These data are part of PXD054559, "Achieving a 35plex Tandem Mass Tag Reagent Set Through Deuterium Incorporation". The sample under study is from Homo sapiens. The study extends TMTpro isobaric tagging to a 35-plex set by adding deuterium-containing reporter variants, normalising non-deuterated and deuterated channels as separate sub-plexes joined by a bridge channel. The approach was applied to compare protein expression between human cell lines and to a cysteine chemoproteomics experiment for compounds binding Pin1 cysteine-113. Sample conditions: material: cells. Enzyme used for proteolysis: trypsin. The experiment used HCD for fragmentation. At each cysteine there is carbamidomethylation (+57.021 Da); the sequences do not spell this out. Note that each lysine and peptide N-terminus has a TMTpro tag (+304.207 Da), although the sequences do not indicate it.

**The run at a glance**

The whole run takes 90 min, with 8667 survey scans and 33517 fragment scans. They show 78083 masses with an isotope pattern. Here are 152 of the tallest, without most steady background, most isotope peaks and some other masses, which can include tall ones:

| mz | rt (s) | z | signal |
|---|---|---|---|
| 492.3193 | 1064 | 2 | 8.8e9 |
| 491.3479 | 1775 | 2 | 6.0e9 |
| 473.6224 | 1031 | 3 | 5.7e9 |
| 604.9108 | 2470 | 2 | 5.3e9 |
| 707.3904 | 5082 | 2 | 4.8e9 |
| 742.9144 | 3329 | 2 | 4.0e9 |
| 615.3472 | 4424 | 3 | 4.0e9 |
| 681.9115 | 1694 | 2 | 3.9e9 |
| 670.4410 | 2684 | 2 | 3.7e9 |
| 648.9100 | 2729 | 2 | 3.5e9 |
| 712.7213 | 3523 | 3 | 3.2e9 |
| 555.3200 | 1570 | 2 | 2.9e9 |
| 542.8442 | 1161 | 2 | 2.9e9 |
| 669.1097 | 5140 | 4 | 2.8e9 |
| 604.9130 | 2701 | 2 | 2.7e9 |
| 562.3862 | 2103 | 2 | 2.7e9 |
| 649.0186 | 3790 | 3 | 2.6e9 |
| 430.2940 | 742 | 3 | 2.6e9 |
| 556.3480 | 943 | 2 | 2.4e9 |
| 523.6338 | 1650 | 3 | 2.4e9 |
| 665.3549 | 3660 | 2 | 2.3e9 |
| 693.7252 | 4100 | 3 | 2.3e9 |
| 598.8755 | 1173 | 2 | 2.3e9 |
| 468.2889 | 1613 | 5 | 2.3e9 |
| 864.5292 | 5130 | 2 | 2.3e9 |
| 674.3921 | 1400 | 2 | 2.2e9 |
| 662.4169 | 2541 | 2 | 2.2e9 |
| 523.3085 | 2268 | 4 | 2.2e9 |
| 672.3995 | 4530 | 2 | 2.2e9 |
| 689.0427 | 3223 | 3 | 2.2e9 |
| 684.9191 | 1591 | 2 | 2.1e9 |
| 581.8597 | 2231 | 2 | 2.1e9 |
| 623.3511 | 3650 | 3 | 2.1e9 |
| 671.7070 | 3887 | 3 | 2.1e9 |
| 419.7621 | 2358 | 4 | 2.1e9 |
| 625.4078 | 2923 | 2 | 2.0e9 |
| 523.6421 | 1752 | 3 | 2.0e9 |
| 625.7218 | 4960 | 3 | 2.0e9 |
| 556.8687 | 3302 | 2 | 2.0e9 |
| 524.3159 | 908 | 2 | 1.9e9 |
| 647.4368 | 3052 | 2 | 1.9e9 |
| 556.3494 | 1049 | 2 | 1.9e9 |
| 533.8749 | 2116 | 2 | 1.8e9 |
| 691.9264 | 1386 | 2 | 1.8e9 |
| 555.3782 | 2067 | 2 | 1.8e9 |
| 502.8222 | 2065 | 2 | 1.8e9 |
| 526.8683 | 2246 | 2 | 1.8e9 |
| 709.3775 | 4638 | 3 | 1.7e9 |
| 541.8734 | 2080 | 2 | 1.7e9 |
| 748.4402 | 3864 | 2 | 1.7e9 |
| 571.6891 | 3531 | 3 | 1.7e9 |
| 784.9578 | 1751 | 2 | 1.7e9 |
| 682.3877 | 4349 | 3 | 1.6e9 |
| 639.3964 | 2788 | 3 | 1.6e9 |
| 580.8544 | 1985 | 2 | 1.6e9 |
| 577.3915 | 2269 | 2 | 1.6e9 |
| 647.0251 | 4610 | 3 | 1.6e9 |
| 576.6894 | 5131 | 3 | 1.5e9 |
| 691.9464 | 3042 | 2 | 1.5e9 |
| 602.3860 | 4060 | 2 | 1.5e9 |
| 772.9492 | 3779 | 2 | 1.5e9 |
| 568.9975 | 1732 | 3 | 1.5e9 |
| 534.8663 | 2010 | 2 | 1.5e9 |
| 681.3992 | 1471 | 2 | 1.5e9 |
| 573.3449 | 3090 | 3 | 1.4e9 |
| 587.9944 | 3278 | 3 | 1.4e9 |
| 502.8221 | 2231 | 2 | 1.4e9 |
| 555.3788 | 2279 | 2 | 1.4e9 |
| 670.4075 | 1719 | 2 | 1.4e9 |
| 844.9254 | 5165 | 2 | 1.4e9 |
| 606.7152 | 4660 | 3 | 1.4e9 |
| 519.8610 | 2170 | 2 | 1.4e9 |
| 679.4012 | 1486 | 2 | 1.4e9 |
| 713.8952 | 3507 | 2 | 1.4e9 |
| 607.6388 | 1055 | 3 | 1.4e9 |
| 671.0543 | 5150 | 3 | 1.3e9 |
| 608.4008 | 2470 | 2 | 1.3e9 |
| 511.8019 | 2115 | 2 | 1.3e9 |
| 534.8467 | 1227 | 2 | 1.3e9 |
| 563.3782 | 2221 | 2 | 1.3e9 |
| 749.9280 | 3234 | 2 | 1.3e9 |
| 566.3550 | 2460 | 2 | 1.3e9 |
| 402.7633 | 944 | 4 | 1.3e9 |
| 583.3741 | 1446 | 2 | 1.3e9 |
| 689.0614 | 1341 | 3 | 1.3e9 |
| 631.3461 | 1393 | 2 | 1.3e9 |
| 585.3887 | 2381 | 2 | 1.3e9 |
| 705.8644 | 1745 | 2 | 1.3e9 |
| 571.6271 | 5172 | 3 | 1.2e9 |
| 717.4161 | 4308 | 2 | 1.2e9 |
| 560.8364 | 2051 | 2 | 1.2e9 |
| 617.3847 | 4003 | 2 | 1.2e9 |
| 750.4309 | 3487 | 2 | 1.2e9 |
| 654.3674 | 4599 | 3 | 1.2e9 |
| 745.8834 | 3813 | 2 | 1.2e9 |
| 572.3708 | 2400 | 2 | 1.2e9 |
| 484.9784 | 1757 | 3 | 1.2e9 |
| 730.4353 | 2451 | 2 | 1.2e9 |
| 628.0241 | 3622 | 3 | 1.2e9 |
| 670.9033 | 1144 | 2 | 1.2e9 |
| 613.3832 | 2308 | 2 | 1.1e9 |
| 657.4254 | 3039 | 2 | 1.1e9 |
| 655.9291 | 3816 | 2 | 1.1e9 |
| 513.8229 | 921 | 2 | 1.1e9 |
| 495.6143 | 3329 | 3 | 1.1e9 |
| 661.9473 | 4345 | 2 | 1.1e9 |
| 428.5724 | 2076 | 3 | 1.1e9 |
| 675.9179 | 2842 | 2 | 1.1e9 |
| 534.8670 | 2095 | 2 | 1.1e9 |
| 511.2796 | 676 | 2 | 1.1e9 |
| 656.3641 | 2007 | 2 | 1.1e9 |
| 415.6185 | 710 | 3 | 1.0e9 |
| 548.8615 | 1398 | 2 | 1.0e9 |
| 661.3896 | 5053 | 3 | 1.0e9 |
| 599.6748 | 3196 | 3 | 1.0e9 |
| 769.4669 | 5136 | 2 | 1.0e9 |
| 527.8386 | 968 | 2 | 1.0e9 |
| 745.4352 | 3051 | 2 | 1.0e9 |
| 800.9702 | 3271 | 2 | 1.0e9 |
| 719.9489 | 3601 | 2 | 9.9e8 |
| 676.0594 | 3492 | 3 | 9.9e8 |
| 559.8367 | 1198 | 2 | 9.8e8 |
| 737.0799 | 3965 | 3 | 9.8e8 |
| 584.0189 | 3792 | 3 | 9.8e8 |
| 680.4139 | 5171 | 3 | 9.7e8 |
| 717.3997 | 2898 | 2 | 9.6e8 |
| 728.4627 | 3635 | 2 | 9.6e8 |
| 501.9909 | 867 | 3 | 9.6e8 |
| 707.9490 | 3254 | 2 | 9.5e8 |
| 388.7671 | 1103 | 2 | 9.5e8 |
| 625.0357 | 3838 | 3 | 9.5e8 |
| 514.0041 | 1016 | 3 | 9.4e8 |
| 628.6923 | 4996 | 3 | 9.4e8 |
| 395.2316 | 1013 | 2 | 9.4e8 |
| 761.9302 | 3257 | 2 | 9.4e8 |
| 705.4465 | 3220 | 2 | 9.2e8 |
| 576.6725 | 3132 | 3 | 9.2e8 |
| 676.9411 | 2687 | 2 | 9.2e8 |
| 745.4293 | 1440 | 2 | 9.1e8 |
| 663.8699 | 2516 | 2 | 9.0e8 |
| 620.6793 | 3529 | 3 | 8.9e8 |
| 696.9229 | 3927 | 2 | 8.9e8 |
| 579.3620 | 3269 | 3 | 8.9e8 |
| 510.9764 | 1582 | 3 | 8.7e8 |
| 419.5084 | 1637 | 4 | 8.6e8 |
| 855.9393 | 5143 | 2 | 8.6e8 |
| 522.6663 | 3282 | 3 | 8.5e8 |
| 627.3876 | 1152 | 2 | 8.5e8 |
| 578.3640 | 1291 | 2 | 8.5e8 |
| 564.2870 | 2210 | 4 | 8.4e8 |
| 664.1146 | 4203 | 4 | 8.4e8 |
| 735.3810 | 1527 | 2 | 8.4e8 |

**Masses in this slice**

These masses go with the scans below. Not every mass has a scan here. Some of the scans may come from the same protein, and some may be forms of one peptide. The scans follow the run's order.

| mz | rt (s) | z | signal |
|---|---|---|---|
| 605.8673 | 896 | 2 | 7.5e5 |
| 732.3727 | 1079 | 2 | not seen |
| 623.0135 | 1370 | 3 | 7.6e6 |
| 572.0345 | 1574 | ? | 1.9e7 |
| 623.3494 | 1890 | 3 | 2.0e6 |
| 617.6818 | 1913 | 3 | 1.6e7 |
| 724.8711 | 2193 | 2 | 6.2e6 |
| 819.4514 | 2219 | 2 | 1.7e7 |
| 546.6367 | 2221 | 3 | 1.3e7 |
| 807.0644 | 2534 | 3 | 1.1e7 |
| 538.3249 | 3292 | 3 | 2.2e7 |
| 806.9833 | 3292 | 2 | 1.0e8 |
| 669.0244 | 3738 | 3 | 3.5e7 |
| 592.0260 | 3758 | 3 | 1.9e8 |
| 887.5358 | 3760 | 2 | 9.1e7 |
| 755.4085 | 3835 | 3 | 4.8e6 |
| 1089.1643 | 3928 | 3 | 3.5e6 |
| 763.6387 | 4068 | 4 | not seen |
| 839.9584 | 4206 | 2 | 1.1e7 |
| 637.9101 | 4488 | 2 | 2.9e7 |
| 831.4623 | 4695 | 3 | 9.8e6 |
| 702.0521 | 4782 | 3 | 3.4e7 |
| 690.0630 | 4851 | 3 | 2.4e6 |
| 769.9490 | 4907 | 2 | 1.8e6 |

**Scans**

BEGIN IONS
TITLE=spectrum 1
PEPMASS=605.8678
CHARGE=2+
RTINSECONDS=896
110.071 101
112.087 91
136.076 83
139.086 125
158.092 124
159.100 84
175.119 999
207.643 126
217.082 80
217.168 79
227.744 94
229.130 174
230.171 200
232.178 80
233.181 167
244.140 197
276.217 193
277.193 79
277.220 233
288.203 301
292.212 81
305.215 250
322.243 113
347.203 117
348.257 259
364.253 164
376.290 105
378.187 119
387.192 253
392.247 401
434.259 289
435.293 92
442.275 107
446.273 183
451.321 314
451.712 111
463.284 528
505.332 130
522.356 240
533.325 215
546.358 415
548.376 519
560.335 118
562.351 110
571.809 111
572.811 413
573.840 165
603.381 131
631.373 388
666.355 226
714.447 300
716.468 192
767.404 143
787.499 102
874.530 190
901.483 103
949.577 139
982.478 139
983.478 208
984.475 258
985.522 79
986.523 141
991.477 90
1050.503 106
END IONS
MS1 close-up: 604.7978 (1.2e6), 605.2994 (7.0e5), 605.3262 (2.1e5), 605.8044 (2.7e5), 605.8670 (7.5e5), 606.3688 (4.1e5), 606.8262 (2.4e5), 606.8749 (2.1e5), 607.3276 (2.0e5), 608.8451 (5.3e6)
Likeliest peptide: not identified

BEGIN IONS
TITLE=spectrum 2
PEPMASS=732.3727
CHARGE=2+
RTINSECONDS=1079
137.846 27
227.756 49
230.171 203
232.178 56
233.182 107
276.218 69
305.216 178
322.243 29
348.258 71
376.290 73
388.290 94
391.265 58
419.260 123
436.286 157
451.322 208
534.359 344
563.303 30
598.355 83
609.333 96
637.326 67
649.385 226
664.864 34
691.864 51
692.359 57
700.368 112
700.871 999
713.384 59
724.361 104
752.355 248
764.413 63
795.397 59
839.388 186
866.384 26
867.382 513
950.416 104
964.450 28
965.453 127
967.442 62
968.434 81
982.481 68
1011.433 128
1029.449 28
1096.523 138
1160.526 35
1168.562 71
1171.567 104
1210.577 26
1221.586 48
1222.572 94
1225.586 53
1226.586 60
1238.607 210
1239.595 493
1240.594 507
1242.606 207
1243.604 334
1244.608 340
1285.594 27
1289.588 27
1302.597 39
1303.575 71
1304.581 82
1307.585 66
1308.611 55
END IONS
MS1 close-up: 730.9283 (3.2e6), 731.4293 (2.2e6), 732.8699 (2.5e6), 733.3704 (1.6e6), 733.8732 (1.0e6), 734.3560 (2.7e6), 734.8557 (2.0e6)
Likeliest peptide: AEMDDM(+15.99)K
Match confidence: 25%
Also possible: another sequence or form - 75%
Fragment matches: 305.216 (cleaved tag) | 348.258 (a1) | 451.322 (y1) | 534.359 (y2-CH4SO) | 598.355 (y2) | 649.385 (y3-CH4SO) | 700.368 (parent-CH4SO^2) | 713.384 (y3) | 764.413 (y4-CH4SO) | 866.384 (b5)

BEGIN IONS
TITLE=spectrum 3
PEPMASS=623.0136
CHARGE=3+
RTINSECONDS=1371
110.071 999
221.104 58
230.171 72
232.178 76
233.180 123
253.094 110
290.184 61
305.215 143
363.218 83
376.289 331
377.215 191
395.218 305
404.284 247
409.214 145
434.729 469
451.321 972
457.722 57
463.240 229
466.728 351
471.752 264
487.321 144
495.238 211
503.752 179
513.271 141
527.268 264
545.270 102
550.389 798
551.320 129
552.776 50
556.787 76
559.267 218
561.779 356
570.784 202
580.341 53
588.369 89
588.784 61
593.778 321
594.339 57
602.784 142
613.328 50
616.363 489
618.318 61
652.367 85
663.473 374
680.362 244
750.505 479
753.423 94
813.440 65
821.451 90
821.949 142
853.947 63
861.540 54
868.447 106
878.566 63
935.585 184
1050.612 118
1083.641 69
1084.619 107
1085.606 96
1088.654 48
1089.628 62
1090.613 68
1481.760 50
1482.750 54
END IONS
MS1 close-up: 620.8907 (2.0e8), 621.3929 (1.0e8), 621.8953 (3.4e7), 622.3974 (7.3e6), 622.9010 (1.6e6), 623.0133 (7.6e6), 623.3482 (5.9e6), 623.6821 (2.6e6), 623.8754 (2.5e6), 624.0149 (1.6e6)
Likeliest peptide: VM(+15.99)EHDGQSLVK
Match confidence: 99%
Fragment matches: 110.071 (imm(H)) | 253.094 (int(HD)) | 305.215 (cleaved tag) | 376.289 (a1) | 404.284 (b1) | 409.214 (b4^2) | 451.321 (y1) | 457.722 (b5-H2O^2) | 466.728 (b5^2) | 487.321 (b2-CH4SO) | 495.238 (b6^2) | 550.389 (y2) | 551.320 (b2) | 559.267 (b7^2) | 593.778 (b8-H2O^2) | 594.339 (y8^2) | 602.784 (b8^2) | 616.363 (b3-CH4SO) | 652.367 (a3) | 663.473 (y3) | 680.362 (b3) | 750.505 (y4) | 753.423 (b4-CH4SO) | 861.540 (y5-NH3) | 868.447 (b5-CH4SO) | 878.566 (y5) | 935.585 (y6) | 1050.612 (y7)

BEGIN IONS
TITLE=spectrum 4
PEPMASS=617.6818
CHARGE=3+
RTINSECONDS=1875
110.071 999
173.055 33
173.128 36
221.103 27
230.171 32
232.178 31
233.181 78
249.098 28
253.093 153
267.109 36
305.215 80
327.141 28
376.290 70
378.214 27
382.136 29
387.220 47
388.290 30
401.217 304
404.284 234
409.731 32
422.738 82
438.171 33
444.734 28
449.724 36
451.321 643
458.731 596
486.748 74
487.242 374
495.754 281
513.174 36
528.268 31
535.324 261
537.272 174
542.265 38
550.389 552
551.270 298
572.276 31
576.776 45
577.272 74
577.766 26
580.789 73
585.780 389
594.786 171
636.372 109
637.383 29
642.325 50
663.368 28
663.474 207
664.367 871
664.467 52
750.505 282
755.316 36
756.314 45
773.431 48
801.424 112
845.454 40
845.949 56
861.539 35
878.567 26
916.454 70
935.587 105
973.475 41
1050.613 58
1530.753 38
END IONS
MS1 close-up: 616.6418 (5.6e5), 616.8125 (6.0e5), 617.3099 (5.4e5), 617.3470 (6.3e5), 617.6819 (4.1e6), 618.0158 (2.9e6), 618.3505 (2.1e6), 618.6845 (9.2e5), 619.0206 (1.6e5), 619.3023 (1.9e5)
Against scan 3, the neutral mass is about 16.00 Da lighter. Shared peaks include scan 3's b1, y1, y2, y3, y4, y5, y6 and y7. Shifted by that mass, divided by the ion's charge: scan 3's b2 to 535.324, b3 to 664.367, b4^2 to 401.217, b5^2 to 458.731, b6^2 to 487.242.
Likeliest peptide: VMEHDGQSLVK
Match confidence: 99%
Fragment matches: 110.071 (imm(H)) | 173.055 (int(DG)) | 249.098 (int(EH-H2O)) | 253.093 (int(HD)) | 267.109 (int(EH)) | 305.215 (cleaved tag) | 376.290 (a1) | 382.136 (int(EHD)) | 401.217 (b4^2) | 404.284 (b1) | 438.171 (int(HDGQ)) | 449.724 (b5-H2O^2) | 451.321 (y1) | 458.731 (b5^2) | 487.242 (b6^2) | 513.174 (int(MEHD)) | 535.324 (b2) | 542.265 (b7-H2O^2) | 550.389 (y2) | 551.270 (b7^2) | 585.780 (b8-H2O^2) | 594.786 (b8^2) | 636.372 (a3) | 642.325 (b9-H2O^2) | 663.474 (y3) | 664.367 (b3) | 750.505 (y4) | 773.431 (a4) | 801.424 (b4) | 861.539 (y5-NH3) | 878.567 (y5) | 916.454 (b5) | 935.587 (y6) | 973.475 (b6) | 1050.613 (y7)

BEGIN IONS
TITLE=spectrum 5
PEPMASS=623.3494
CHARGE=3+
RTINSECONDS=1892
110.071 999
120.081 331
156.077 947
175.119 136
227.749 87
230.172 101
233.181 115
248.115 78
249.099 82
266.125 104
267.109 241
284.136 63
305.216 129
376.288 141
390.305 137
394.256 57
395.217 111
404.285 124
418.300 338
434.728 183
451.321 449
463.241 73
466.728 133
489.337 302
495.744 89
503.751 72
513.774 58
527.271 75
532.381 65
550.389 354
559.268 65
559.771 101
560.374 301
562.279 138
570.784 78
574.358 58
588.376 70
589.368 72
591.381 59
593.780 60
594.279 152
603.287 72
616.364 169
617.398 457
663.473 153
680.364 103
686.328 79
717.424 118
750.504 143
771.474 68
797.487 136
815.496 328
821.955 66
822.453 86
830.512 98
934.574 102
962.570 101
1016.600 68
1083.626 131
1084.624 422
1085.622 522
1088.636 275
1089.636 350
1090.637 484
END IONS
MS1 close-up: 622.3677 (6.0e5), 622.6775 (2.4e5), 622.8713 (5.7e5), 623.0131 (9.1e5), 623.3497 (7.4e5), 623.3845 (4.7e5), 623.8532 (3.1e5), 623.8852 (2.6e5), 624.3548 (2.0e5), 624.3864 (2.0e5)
Likeliest peptide: VM(+15.99)EHDGQSLVK at M+1
Match confidence: 99%
Fragment matches: 110.071 (imm(H)) | 305.216 (cleaved tag) | 376.288 (a1) | 404.285 (b1) | 451.321 (y1) | 466.728 (b5^2) | 532.381 (y2-H2O) | 550.389 (y2) | 559.268 (b7^2) | 559.771 (b7^2 isotope) | 593.780 (b8-H2O^2) | 594.279 (b8-H2O^2 isotope) | 616.364 (b3-CH4SO) | 663.473 (y3) | 680.364 (b3) | 750.504 (y4)

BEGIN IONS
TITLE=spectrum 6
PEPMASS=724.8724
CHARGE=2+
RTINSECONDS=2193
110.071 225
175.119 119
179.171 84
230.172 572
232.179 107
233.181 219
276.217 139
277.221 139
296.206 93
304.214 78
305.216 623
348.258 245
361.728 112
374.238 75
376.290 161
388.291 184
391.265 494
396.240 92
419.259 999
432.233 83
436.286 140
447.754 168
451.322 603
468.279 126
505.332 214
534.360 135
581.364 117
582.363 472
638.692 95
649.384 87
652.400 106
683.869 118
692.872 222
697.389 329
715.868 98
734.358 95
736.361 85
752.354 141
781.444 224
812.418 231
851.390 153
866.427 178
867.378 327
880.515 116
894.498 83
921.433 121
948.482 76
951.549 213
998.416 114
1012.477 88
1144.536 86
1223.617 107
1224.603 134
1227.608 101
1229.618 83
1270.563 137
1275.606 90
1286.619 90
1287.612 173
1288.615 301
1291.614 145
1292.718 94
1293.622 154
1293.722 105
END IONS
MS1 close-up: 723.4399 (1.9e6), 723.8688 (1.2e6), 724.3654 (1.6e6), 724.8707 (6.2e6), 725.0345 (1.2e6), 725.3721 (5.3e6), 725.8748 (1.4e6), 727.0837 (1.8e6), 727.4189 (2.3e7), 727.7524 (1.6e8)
Likeliest peptide: NMSDDMK
Match confidence: 98%
Fragment matches: 305.216 (cleaved tag) | 391.265 (a1) | 419.259 (b1) | 451.322 (y1) | 582.363 (y2) | 697.389 (y3) | 715.868 (parent-H2O^2) | 734.358 (b4-H2O) | 752.354 (b4) | 812.418 (y4) | 867.378 (b5) | 998.416 (b6) | 1012.477 (y6-H2O)

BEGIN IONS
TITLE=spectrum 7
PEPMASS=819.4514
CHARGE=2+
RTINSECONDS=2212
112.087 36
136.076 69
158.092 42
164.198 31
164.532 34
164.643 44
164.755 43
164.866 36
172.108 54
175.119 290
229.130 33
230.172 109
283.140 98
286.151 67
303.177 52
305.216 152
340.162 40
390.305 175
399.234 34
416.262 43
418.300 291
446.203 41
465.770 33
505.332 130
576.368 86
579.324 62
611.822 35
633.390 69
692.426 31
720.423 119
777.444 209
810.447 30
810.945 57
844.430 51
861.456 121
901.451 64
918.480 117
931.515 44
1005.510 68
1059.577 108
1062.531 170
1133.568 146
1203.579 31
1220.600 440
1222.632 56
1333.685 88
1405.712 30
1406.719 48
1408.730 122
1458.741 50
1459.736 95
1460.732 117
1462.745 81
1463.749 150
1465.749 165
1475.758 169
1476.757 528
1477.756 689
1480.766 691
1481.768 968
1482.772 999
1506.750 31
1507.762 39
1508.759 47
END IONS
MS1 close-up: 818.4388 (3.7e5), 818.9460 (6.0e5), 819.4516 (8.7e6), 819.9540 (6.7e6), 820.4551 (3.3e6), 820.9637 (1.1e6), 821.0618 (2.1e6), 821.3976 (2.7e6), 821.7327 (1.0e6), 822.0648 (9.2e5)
Likeliest peptide: LSAGSGPGQYLQR
Match confidence: 99%
Fragment matches: 112.087 (imm(R-NH3)) | 136.076 (imm(Y)) | 158.092 (y1-NH3) | 175.119 (y1) | 283.140 (int(PGQ)) | 286.151 (y2-NH3) | 303.177 (y2) | 305.216 (cleaved tag) | 340.162 (int(GPGQ)) | 390.305 (a1) | 399.234 (y3-NH3) | 416.262 (y3) | 418.300 (b1) | 446.203 (int(PGQY)) | 505.332 (b2) | 576.368 (b3) | 579.324 (y4) | 633.390 (b4) | 692.426 (a5) | 720.423 (b5) | 777.444 (b6) | 810.447 (parent-H2O^2) | 810.945 (parent-NH3^2) | 844.430 (y7-NH3) | 861.456 (y7) | 901.451 (y8-NH3) | 918.480 (y8) | 931.515 (b8) | 1005.510 (y9) | 1059.577 (b9) | 1062.531 (y10) | 1133.568 (y11) | 1203.579 (y12-NH3) | 1220.600 (y12) | 1222.632 (b10)

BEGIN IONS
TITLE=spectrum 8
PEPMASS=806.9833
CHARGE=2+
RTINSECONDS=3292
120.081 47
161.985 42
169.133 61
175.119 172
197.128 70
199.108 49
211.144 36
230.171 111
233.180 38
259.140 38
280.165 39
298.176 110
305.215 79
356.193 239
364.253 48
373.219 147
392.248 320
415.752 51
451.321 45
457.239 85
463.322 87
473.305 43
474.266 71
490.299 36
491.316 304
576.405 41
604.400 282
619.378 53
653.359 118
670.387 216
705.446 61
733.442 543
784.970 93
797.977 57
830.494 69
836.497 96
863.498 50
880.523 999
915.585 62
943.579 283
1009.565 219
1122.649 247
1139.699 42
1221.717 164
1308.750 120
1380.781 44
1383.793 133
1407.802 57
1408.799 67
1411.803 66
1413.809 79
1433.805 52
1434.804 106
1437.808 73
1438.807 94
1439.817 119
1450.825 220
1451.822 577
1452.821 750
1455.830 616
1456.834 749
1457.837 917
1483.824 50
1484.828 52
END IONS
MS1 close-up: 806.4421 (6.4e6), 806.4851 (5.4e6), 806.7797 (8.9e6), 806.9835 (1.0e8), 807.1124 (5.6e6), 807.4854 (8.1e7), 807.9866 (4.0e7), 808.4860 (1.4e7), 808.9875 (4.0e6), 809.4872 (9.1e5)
Likeliest peptide: SVIEPLPVTPTR
Match confidence: 99%
Fragment matches: 169.133 (int(PV-CO)) | 175.119 (y1) | 197.128 (int(PV)) | 199.108 (int(TP)) | 211.144 (int(PL)) | 259.140 (y2-NH3) | 280.165 (int(PVT-H2O)) | 298.176 (int(PVT)) | 305.215 (cleaved tag) | 356.193 (y3-NH3) | 364.253 (a1) | 373.219 (y3) | 392.248 (b1) | 457.239 (y4-NH3) | 463.322 (a2) | 473.305 (b2-H2O) | 474.266 (y4) | 491.316 (b2) | 576.405 (a3) | 604.400 (b3) | 653.359 (y6-NH3) | 670.387 (y6) | 705.446 (a4) | 733.442 (b4) | 797.977 (parent-H2O^2) | 830.494 (b5) | 863.498 (y8-NH3) | 880.523 (y8) | 915.585 (a6) | 943.579 (b6) | 1009.565 (y9) | 1122.649 (y10) | 1139.699 (b8) | 1221.717 (y11)

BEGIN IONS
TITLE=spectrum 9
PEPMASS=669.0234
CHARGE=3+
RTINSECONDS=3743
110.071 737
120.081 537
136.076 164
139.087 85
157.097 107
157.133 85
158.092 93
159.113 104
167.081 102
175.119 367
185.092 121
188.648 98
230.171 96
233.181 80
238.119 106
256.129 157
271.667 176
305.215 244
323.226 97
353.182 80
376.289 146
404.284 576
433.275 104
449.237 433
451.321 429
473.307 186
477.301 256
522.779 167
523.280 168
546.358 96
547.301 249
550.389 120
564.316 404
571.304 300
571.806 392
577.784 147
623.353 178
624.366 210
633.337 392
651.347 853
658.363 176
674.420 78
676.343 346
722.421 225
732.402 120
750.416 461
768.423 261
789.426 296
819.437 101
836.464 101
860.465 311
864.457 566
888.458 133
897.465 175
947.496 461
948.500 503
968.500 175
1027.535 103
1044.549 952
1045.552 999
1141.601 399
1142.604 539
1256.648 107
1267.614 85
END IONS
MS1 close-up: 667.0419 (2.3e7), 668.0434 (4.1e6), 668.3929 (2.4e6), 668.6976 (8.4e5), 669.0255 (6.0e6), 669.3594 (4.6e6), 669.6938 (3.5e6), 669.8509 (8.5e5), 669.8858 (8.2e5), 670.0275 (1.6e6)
Likeliest peptide: VCSVNPPSAIEMQLR
Match confidence: 99%
Fragment matches: 157.097 (int(PS-CO)) | 158.092 (y1-NH3) | 167.081 (int(PS-H2O)) | 175.119 (y1) | 185.092 (int(PS)) | 238.119 (int(PSA-H2O)) | 256.129 (int(PSA)) | 305.215 (cleaved tag) | 353.182 (int(PPSA)) | 376.289 (a1) | 404.284 (b1) | 522.779 (y9^2) | 523.280 (y9^2 isotope) | 547.301 (y4) | 564.316 (b2) | 571.304 (y10^2) | 571.806 (y10^2 isotope) | 623.353 (a3) | 633.337 (b3-H2O) | 651.347 (b3) | 676.343 (y5) | 722.421 (a4) | 732.402 (b4-H2O) | 750.416 (b4) | 789.426 (y6) | 836.464 (a5) | 860.465 (y7) | 864.457 (b5) | 947.496 (y8) | 948.500 (y8 isotope) | 1044.549 (y9) | 1045.552 (y9 isotope) | 1141.601 (y10) | 1142.604 (y10 isotope)

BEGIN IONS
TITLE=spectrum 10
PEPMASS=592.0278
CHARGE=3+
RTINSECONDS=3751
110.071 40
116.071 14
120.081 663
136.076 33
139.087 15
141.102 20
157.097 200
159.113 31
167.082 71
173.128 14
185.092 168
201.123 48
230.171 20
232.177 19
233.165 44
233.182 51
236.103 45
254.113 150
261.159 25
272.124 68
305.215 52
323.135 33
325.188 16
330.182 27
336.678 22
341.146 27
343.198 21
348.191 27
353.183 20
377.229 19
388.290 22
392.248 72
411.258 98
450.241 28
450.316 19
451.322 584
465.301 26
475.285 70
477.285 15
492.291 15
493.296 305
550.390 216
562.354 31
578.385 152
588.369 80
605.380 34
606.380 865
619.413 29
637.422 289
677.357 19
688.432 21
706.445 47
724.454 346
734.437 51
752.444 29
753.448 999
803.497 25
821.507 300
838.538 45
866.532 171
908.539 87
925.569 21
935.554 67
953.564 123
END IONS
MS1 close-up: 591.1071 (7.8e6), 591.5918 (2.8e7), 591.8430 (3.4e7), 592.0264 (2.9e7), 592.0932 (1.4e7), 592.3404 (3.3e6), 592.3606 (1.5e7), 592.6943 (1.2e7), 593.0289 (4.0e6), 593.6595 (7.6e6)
Likeliest peptide: STIFISPSSVK
Match confidence: 99%
Fragment matches: 120.081 (imm(F)) | 157.097 (int(SP-CO)) | 167.082 (int(SP-H2O)) | 173.128 (int(IS-CO)) | 185.092 (int(SP)) | 201.123 (int(IS)) | 233.165 (int(IF-CO)) | 254.113 (int(SPS-H2O)) | 261.159 (int(IF)) | 272.124 (int(SPS)) | 305.215 (cleaved tag) | 330.182 (int(FIS-H2O)) | 348.191 (int(FIS)) | 392.248 (b1) | 411.258 (y5^2) | 451.322 (y1) | 465.301 (a2) | 475.285 (b2-H2O) | 493.296 (b2) | 550.390 (y2) | 578.385 (a3) | 588.369 (b3-H2O) | 606.380 (b3) | 619.413 (y3-H2O) | 637.422 (y3) | 706.445 (y4-H2O) | 724.454 (y4) | 753.448 (b4) | 803.497 (y5-H2O) | 821.507 (y5) | 838.538 (a5) | 866.532 (b5) | 908.539 (y6) | 925.569 (a6) | 935.554 (b6-H2O) | 953.564 (b6)

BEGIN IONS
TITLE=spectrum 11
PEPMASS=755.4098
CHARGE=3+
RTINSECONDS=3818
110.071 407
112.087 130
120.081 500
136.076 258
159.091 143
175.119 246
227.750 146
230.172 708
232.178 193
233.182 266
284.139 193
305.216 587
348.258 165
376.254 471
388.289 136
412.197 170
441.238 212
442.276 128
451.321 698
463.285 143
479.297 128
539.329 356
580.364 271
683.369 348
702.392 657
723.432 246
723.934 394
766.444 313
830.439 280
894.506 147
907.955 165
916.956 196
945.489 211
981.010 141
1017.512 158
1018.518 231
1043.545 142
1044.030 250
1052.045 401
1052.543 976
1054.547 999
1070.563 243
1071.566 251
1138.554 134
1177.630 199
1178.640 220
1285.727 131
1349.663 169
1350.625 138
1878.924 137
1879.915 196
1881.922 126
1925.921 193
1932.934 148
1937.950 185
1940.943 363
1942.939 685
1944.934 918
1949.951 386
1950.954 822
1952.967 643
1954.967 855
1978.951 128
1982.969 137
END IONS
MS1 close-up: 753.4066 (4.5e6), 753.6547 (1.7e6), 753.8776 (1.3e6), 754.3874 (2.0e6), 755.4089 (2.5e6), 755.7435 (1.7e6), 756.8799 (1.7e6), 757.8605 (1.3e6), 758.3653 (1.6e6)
Likeliest peptide: ASGYFTRPWQWEK
Match confidence: 99%
Fragment matches: 112.087 (imm(R-NH3)) | 120.081 (imm(F)) | 136.076 (imm(Y)) | 159.091 (imm(W)) | 305.216 (cleaved tag) | 348.258 (a1) | 376.254 (b1) | 412.197 (int(PWQ)) | 451.321 (y1) | 463.285 (b2) | 580.364 (y2) | 683.369 (b4) | 766.444 (y3) | 830.439 (b5) | 894.506 (y4) | 1070.563 (b7-NH3) | 1071.566 (b7-NH3 isotope) | 1177.630 (y6) | 1178.640 (y6 isotope)

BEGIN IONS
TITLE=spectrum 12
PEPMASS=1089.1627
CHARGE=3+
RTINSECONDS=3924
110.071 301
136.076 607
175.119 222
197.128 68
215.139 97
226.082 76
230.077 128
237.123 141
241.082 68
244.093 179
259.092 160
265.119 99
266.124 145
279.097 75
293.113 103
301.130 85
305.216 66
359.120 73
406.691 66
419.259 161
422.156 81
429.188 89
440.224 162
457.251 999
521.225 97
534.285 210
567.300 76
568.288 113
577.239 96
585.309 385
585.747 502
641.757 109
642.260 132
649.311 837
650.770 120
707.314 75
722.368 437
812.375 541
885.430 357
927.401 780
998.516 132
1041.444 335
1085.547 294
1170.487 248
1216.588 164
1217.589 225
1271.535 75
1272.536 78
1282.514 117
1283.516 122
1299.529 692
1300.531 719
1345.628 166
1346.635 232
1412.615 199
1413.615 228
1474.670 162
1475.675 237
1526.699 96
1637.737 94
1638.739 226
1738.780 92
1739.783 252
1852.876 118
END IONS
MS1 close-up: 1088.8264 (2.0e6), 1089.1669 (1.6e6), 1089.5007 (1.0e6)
Likeliest peptide: NDDYDNEEILTYEEMSLYHQPANR at M+2
Match confidence: 99%
Fragment matches: 110.071 (imm(H)) | 136.076 (imm(Y)) | 175.119 (y1) | 197.128 (int(LT-H2O)) | 215.139 (int(LT)) | 226.082 (int(NE-H2O)) | 230.077 (int(DN)) | 237.123 (int(TY-CO)) | 241.082 (int(EE-H2O)) | 244.093 (int(NE)) | 259.092 (int(EE)) | 265.119 (int(TY)) | 266.124 (int(HQ)) | 279.097 (int(DY)) | 293.113 (int(YE)) | 301.130 (int(YH)) | 305.216 (cleaved tag) | 359.120 (int(DNE)) | 419.259 (b1) | 422.156 (int(YEE)) | 429.188 (int(YHQ)) | 440.224 (y4-NH3) | 457.251 (y4) | 534.285 (b2) | 568.288 (y5-NH3) | 585.309 (y5) | 649.311 (b3) | 722.368 (y6) | 812.375 (b4) | 885.430 (y7) | 927.401 (b5) | 998.516 (y8) | 1041.444 (b6) | 1085.547 (y9) | 1170.487 (b7) | 1216.588 (y10) | 1217.589 (y10 isotope) | 1271.535 (a8) | 1272.536 (a8 isotope) | 1282.514 (b8-NH3) | 1283.516 (b8-NH3 isotope) | 1299.529 (b8) | 1300.531 (b8 isotope) | 1345.628 (y11) | 1346.635 (y11 isotope) | 1412.615 (b9) | 1413.615 (b9 isotope) | 1474.670 (y12) | 1475.675 (y12 isotope) | 1637.737 (y13) | 1638.739 (y13 isotope) | 1738.780 (y14) | 1739.783 (y14 isotope)

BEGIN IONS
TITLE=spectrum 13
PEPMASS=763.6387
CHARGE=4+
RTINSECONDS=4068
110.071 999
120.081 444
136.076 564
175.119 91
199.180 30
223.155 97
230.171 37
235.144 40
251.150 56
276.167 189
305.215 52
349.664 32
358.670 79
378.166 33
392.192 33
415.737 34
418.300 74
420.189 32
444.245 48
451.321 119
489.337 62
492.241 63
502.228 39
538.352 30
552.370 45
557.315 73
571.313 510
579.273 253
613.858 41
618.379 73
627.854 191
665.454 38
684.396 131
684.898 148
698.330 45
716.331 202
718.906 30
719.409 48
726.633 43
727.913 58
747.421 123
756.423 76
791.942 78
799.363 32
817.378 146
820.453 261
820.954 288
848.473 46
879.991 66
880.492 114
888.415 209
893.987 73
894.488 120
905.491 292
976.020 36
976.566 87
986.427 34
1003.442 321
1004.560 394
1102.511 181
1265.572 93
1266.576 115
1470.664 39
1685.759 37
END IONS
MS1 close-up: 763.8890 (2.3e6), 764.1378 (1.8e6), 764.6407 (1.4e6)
Likeliest peptide: LAEETGVHIISGAGFYVDATHSSETR
Match confidence: 99%
Fragment matches: 110.071 (imm(H)) | 120.081 (imm(F)) | 136.076 (imm(Y)) | 175.119 (y1) | 223.155 (int(HI-CO)) | 251.150 (int(HI)) | 276.167 (y2) | 305.215 (cleaved tag) | 349.664 (y6-H2O^2) | 358.670 (y6^2) | 378.166 (int(YVD)) | 418.300 (b1) | 489.337 (b2) | 492.241 (y4) | 502.228 (y9^2) | 571.313 (b8^2) | 579.273 (y5) | 618.379 (b3) | 627.854 (b9^2) | 684.396 (b10^2) | 684.898 (b10^2 isotope) | 716.331 (y6) | 718.906 (b11-H2O^2) | 719.409 (b11-H2O^2 isotope) | 727.913 (b11^2) | 747.421 (b4) | 756.423 (b12^2) | 791.942 (b13^2) | 799.363 (y15^2) | 817.378 (y7) | 820.453 (b14^2) | 820.954 (b14^2 isotope) | 848.473 (b5) | 888.415 (y8) | 893.987 (b15^2) | 894.488 (b15^2 isotope) | 905.491 (b6) | 976.566 (a7) | 986.427 (y9-NH3) | 1003.442 (y9) | 1004.560 (b7) | 1102.511 (y10) | 1265.572 (y11) | 1266.576 (y11 isotope)

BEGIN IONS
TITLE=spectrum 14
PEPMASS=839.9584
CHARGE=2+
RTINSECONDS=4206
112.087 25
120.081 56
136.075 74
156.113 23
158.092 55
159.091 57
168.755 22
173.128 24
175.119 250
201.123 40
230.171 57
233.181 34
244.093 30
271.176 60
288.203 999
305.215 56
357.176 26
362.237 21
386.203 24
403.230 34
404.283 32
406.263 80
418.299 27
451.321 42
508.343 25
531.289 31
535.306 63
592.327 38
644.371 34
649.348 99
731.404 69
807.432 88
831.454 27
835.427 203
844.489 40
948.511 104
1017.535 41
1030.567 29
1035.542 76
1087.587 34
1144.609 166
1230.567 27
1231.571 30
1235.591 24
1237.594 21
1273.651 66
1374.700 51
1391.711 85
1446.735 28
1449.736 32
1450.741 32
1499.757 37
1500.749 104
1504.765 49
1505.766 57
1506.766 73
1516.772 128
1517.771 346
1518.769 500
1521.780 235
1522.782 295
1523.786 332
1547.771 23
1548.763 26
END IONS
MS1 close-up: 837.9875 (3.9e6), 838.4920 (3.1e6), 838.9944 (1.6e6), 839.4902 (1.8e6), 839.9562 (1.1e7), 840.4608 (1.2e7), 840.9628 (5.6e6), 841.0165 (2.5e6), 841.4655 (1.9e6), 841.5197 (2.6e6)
Likeliest peptide: TEGGWISLQDLR
Match confidence: 99%
Fragment matches: 112.087 (imm(R-NH3)) | 158.092 (y1-NH3) | 159.091 (imm(W)) | 173.128 (int(IS-CO)) | 175.119 (y1) | 201.123 (int(IS)) | 244.093 (int(QD)) | 271.176 (y2-NH3) | 288.203 (y2) | 305.215 (cleaved tag) | 357.176 (int(LQD)) | 386.203 (y3-NH3) | 403.230 (y3) | 406.263 (b1) | 531.289 (y4) | 535.306 (b2) | 592.327 (b3) | 644.371 (y5) | 649.348 (b4) | 731.404 (y6) | 807.432 (a5) | 835.427 (b5) | 844.489 (y7) | 948.511 (b6) | 1017.535 (b7-H2O) | 1030.567 (y8) | 1035.542 (b7) | 1087.587 (y9) | 1144.609 (y10) | 1273.651 (y11) | 1391.711 (b10)

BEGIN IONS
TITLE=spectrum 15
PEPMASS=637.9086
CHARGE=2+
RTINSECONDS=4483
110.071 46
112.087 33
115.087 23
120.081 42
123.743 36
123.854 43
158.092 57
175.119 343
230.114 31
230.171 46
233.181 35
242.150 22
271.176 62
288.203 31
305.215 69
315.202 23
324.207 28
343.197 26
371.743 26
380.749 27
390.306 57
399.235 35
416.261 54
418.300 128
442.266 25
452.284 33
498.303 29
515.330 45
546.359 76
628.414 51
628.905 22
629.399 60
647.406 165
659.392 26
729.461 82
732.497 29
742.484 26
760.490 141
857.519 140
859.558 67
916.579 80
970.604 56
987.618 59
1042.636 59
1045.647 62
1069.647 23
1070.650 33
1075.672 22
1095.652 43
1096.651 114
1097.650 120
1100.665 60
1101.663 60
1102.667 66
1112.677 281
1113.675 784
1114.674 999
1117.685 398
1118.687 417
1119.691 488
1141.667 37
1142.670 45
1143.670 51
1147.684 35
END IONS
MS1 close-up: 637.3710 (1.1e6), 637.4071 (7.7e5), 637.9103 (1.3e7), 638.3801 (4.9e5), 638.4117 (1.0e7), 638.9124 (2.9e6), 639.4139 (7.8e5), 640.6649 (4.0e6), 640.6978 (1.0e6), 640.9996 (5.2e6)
Likeliest peptide: LQTLVGALR
Match confidence: 99%
Fragment matches: 112.087 (imm(R-NH3)) | 158.092 (y1-NH3) | 175.119 (y1) | 242.150 (int(GAL)) | 271.176 (y2-NH3) | 288.203 (y2) | 305.215 (cleaved tag) | 343.197 (int(QTL)) | 390.306 (a1) | 399.235 (y4-NH3) | 416.261 (y4) | 418.300 (b1) | 442.266 (int(QTLV)) | 498.303 (y5-NH3) | 515.330 (y5) | 546.359 (b2) | 628.414 (y6) | 628.905 (parent-H2O^2) | 629.399 (parent-NH3^2) | 647.406 (b3) | 729.461 (y7) | 732.497 (a4) | 742.484 (b4-H2O) | 760.490 (b4) | 857.519 (y8) | 859.558 (b5) | 916.579 (b6) | 987.618 (b7)

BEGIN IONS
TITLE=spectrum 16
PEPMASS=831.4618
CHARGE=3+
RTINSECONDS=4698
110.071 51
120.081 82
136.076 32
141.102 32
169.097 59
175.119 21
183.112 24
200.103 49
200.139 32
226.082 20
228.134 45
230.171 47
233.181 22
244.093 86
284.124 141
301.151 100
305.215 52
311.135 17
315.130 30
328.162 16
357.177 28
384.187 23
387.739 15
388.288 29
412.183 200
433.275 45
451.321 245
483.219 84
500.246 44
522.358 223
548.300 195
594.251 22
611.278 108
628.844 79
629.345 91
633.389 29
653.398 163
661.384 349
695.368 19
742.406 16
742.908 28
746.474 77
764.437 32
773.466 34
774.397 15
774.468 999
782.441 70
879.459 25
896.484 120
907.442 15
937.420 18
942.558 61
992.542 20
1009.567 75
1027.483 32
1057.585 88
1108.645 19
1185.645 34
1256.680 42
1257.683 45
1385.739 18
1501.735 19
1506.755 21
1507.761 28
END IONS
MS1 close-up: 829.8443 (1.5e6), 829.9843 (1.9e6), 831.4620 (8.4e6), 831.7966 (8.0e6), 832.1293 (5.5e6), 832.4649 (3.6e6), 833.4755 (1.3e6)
Likeliest peptide: QDLLPADQAQVLNEMAK
Match confidence: 99%
Fragment matches: 141.102 (int(PA-CO)) | 169.097 (int(PA)) | 200.103 (int(QA)) | 200.139 (int(QV-CO)) | 228.134 (int(QV)) | 244.093 (int(DQ)) | 284.124 (int(PAD)) | 305.215 (cleaved tag) | 315.130 (int(ADQ)) | 328.162 (int(QAQ)) | 357.177 (int(LNE)) | 412.183 (int(PADQ)) | 433.275 (b1) | 451.321 (y1) | 483.219 (int(PADQA)) | 522.358 (y2) | 548.300 (b2) | 611.278 (int(PADQAQ)) | 633.389 (a3) | 653.398 (y3) | 661.384 (b3) | 746.474 (a4) | 764.437 (y4-H2O) | 774.468 (b4) | 782.441 (y4) | 879.459 (y5-NH3) | 896.484 (y5) | 942.558 (b6) | 992.542 (y6-NH3) | 1009.567 (y6) | 1057.585 (b7) | 1108.645 (y7) | 1185.645 (b8) | 1256.680 (b9) | 1257.683 (b9 isotope)

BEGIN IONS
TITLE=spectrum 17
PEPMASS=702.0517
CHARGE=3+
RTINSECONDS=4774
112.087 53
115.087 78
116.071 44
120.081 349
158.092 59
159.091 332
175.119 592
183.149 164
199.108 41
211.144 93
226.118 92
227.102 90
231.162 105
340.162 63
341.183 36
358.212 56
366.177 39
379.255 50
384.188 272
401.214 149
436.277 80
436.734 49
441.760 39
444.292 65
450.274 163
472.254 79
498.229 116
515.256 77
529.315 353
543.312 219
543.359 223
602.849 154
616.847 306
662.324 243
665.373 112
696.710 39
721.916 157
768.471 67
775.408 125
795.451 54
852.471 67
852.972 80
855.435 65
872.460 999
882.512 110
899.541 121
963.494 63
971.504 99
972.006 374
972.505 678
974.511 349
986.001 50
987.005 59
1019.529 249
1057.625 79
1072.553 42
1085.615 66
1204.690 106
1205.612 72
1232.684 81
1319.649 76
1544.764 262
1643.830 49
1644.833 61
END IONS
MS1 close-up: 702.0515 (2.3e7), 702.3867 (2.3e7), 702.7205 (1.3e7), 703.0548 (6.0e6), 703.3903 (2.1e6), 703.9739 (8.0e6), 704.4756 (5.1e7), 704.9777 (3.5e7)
Likeliest peptide: RVPQNWFPIFNPER
Match confidence: 99%
Fragment matches: 112.087 (imm(R-NH3)) | 120.081 (imm(F)) | 158.092 (y1-NH3) | 159.091 (imm(W)) | 175.119 (y1) | 183.149 (int(PI-CO)) | 199.108 (int(PE-CO)) | 211.144 (int(PI)) | 226.118 (int(PQ)) | 227.102 (int(PE)) | 231.162 (b1^2) | 340.162 (int(PQN)) | 358.212 (int(FPI)) | 384.188 (y3-NH3) | 401.214 (y3) | 436.734 (y7^2) | 441.760 (b5-NH3^2) | 450.274 (b5^2) | 472.254 (int(PIFN)) | 498.229 (y4-NH3) | 515.256 (y4) | 543.312 (b6^2) | 543.359 (b2-NH3) | 616.847 (b7^2) | 662.324 (y5) | 665.373 (b8^2) | 721.916 (b9^2) | 768.471 (b4-NH3) | 775.408 (y6) | 795.451 (b10^2) | 852.471 (b11^2) | 852.972 (b11^2 isotope) | 855.435 (y7-NH3) | 872.460 (y7) | 882.512 (b5-NH3) | 899.541 (b5) | 1019.529 (y8) | 1057.625 (a6) | 1085.615 (b6) | 1204.690 (a7) | 1205.612 (y9) | 1232.684 (b7) | 1319.649 (y10) | 1544.764 (y12) | 1643.830 (y13) | 1644.833 (y13 isotope)

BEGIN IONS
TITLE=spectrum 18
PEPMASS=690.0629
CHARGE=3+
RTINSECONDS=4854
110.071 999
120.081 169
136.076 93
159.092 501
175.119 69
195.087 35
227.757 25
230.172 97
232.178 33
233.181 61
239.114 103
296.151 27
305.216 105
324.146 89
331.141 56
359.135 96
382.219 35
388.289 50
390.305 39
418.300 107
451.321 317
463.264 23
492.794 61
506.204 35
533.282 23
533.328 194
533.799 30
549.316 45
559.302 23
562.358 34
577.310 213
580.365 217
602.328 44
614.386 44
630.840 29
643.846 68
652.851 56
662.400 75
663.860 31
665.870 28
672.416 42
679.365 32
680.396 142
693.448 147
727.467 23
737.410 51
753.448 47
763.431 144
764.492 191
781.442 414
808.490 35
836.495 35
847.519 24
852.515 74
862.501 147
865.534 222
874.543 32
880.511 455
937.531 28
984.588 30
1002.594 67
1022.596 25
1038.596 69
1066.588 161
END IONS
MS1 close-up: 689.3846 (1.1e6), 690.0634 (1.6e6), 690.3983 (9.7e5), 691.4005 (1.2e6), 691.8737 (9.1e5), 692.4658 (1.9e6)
Likeliest peptide: LDFTVWHTAIEK
Match confidence: 99%
Fragment matches: 110.071 (imm(H)) | 120.081 (imm(F)) | 159.092 (imm(W)) | 239.114 (int(HT)) | 296.151 (int(WH-CO)) | 305.216 (cleaved tag) | 324.146 (int(WH)) | 390.305 (a1) | 418.300 (b1) | 451.321 (y1) | 492.794 (y6-H2O^2) | 533.328 (b2) | 562.358 (y2-H2O) | 580.365 (y2) | 602.328 (b7^2) | 643.846 (b8-H2O^2) | 652.851 (b8^2) | 679.365 (b9-H2O^2) | 680.396 (b3) | 693.448 (y3) | 753.448 (a4) | 763.431 (b4-H2O) | 764.492 (y4) | 781.442 (b4) | 847.519 (y5-H2O) | 852.515 (a5) | 862.501 (b5-H2O) | 865.534 (y5) | 880.511 (b5) | 984.588 (y6-H2O) | 1002.594 (y6) | 1038.596 (a6) | 1066.588 (b6)

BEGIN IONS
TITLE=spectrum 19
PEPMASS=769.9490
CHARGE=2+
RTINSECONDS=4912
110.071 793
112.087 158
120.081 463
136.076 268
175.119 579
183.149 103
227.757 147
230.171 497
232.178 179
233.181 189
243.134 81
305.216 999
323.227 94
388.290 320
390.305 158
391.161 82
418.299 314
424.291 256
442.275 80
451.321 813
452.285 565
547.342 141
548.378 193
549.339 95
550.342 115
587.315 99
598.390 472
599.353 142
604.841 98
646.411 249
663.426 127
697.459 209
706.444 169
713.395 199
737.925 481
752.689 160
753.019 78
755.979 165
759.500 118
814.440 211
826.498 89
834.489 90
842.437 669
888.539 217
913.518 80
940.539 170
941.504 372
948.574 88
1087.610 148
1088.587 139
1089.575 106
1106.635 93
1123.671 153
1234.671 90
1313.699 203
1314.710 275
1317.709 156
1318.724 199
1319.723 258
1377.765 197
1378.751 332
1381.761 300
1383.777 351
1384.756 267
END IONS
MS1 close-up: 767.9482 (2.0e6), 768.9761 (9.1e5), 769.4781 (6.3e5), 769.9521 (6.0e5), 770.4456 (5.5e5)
Likeliest peptide: FFNEVFK
Match confidence: 99%
Fragment matches: 120.081 (imm(F)) | 305.216 (cleaved tag) | 391.161 (int(FNE)) | 424.291 (a1) | 451.321 (y1) | 452.285 (b1) | 598.390 (y2) | 599.353 (b2) | 697.459 (y3) | 713.395 (b3) | 814.440 (a4) | 826.498 (y4) | 842.437 (b4) | 913.518 (a5) | 940.539 (y5) | 941.504 (b5) | 1087.610 (y6) | 1088.587 (b6)

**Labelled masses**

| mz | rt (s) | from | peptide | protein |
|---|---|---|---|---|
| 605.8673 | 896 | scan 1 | unassigned | - |
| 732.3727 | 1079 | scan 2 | AEMDDM(+15.99)K (only a guess) | MTCL2, if the peptide is right |
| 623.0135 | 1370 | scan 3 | VM(+15.99)EHDGQSLVK | ITPRID2 |
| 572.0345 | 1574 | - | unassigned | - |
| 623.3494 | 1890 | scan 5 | VM(+15.99)EHDGQSLVK at M+1 | ITPRID2 |
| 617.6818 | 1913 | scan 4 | VMEHDGQSLVK | ITPRID2 |
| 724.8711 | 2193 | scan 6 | NMSDDMK | MTCL2 |
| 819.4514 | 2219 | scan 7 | LSAGSGPGQYLQR | CPT2 |
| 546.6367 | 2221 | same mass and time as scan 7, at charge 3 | LSAGSGPGQYLQR | CPT2 |
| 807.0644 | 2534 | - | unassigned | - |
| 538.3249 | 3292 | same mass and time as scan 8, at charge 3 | SVIEPLPVTPTR | PAK1 |
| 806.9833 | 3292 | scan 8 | SVIEPLPVTPTR | PAK1 |
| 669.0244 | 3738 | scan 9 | VCSVNPPSAIEMQLR | ITPRID2 |
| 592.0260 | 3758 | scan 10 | STIFISPSSVK | ITPRID2 |
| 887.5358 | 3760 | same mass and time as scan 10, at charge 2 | STIFISPSSVK | ITPRID2 |
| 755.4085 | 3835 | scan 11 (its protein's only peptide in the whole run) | ASGYFTRPWQWEK | RBBP9 (rests on one peptide) |
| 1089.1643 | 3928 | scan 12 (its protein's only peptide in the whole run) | NDDYDNEEILTYEEMSLYHQPANR at M+2 | PALS1 (rests on one peptide) |
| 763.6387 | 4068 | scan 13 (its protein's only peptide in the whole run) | LAEETGVHIISGAGFYVDATHSSETR | PTER (rests on one peptide) |
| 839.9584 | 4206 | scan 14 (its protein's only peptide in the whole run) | TEGGWISLQDLR | POLG (rests on one peptide) |
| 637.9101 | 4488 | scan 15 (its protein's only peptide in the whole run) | LQTLVGALR | CDR2L (rests on one peptide) |
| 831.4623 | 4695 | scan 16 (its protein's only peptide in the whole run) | QDLLPADQAQVLNEMAK | TMED8 (rests on one peptide) |
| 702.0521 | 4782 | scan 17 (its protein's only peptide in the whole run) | RVPQNWFPIFNPER | MGME1 (rests on one peptide) |
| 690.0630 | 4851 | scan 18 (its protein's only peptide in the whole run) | LDFTVWHTAIEK | ARAP2 (rests on one peptide) |
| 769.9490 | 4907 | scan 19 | FFNEVFK | CPT2 |

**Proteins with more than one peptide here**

- Scans 3, 4, 5, 9 and 10: 3 peptides of Protein ITPRID2 (ITPRID2, P28290). These scans cover residues 787-808 and 900-914 of its 1259 residues.
- Scans 7 and 19: 2 peptides of Carnitine O-palmitoyltransferase 2, mitochondrial (CPT2, P23786). These scans cover residues 25-37 and 383-389 of its 658 residues.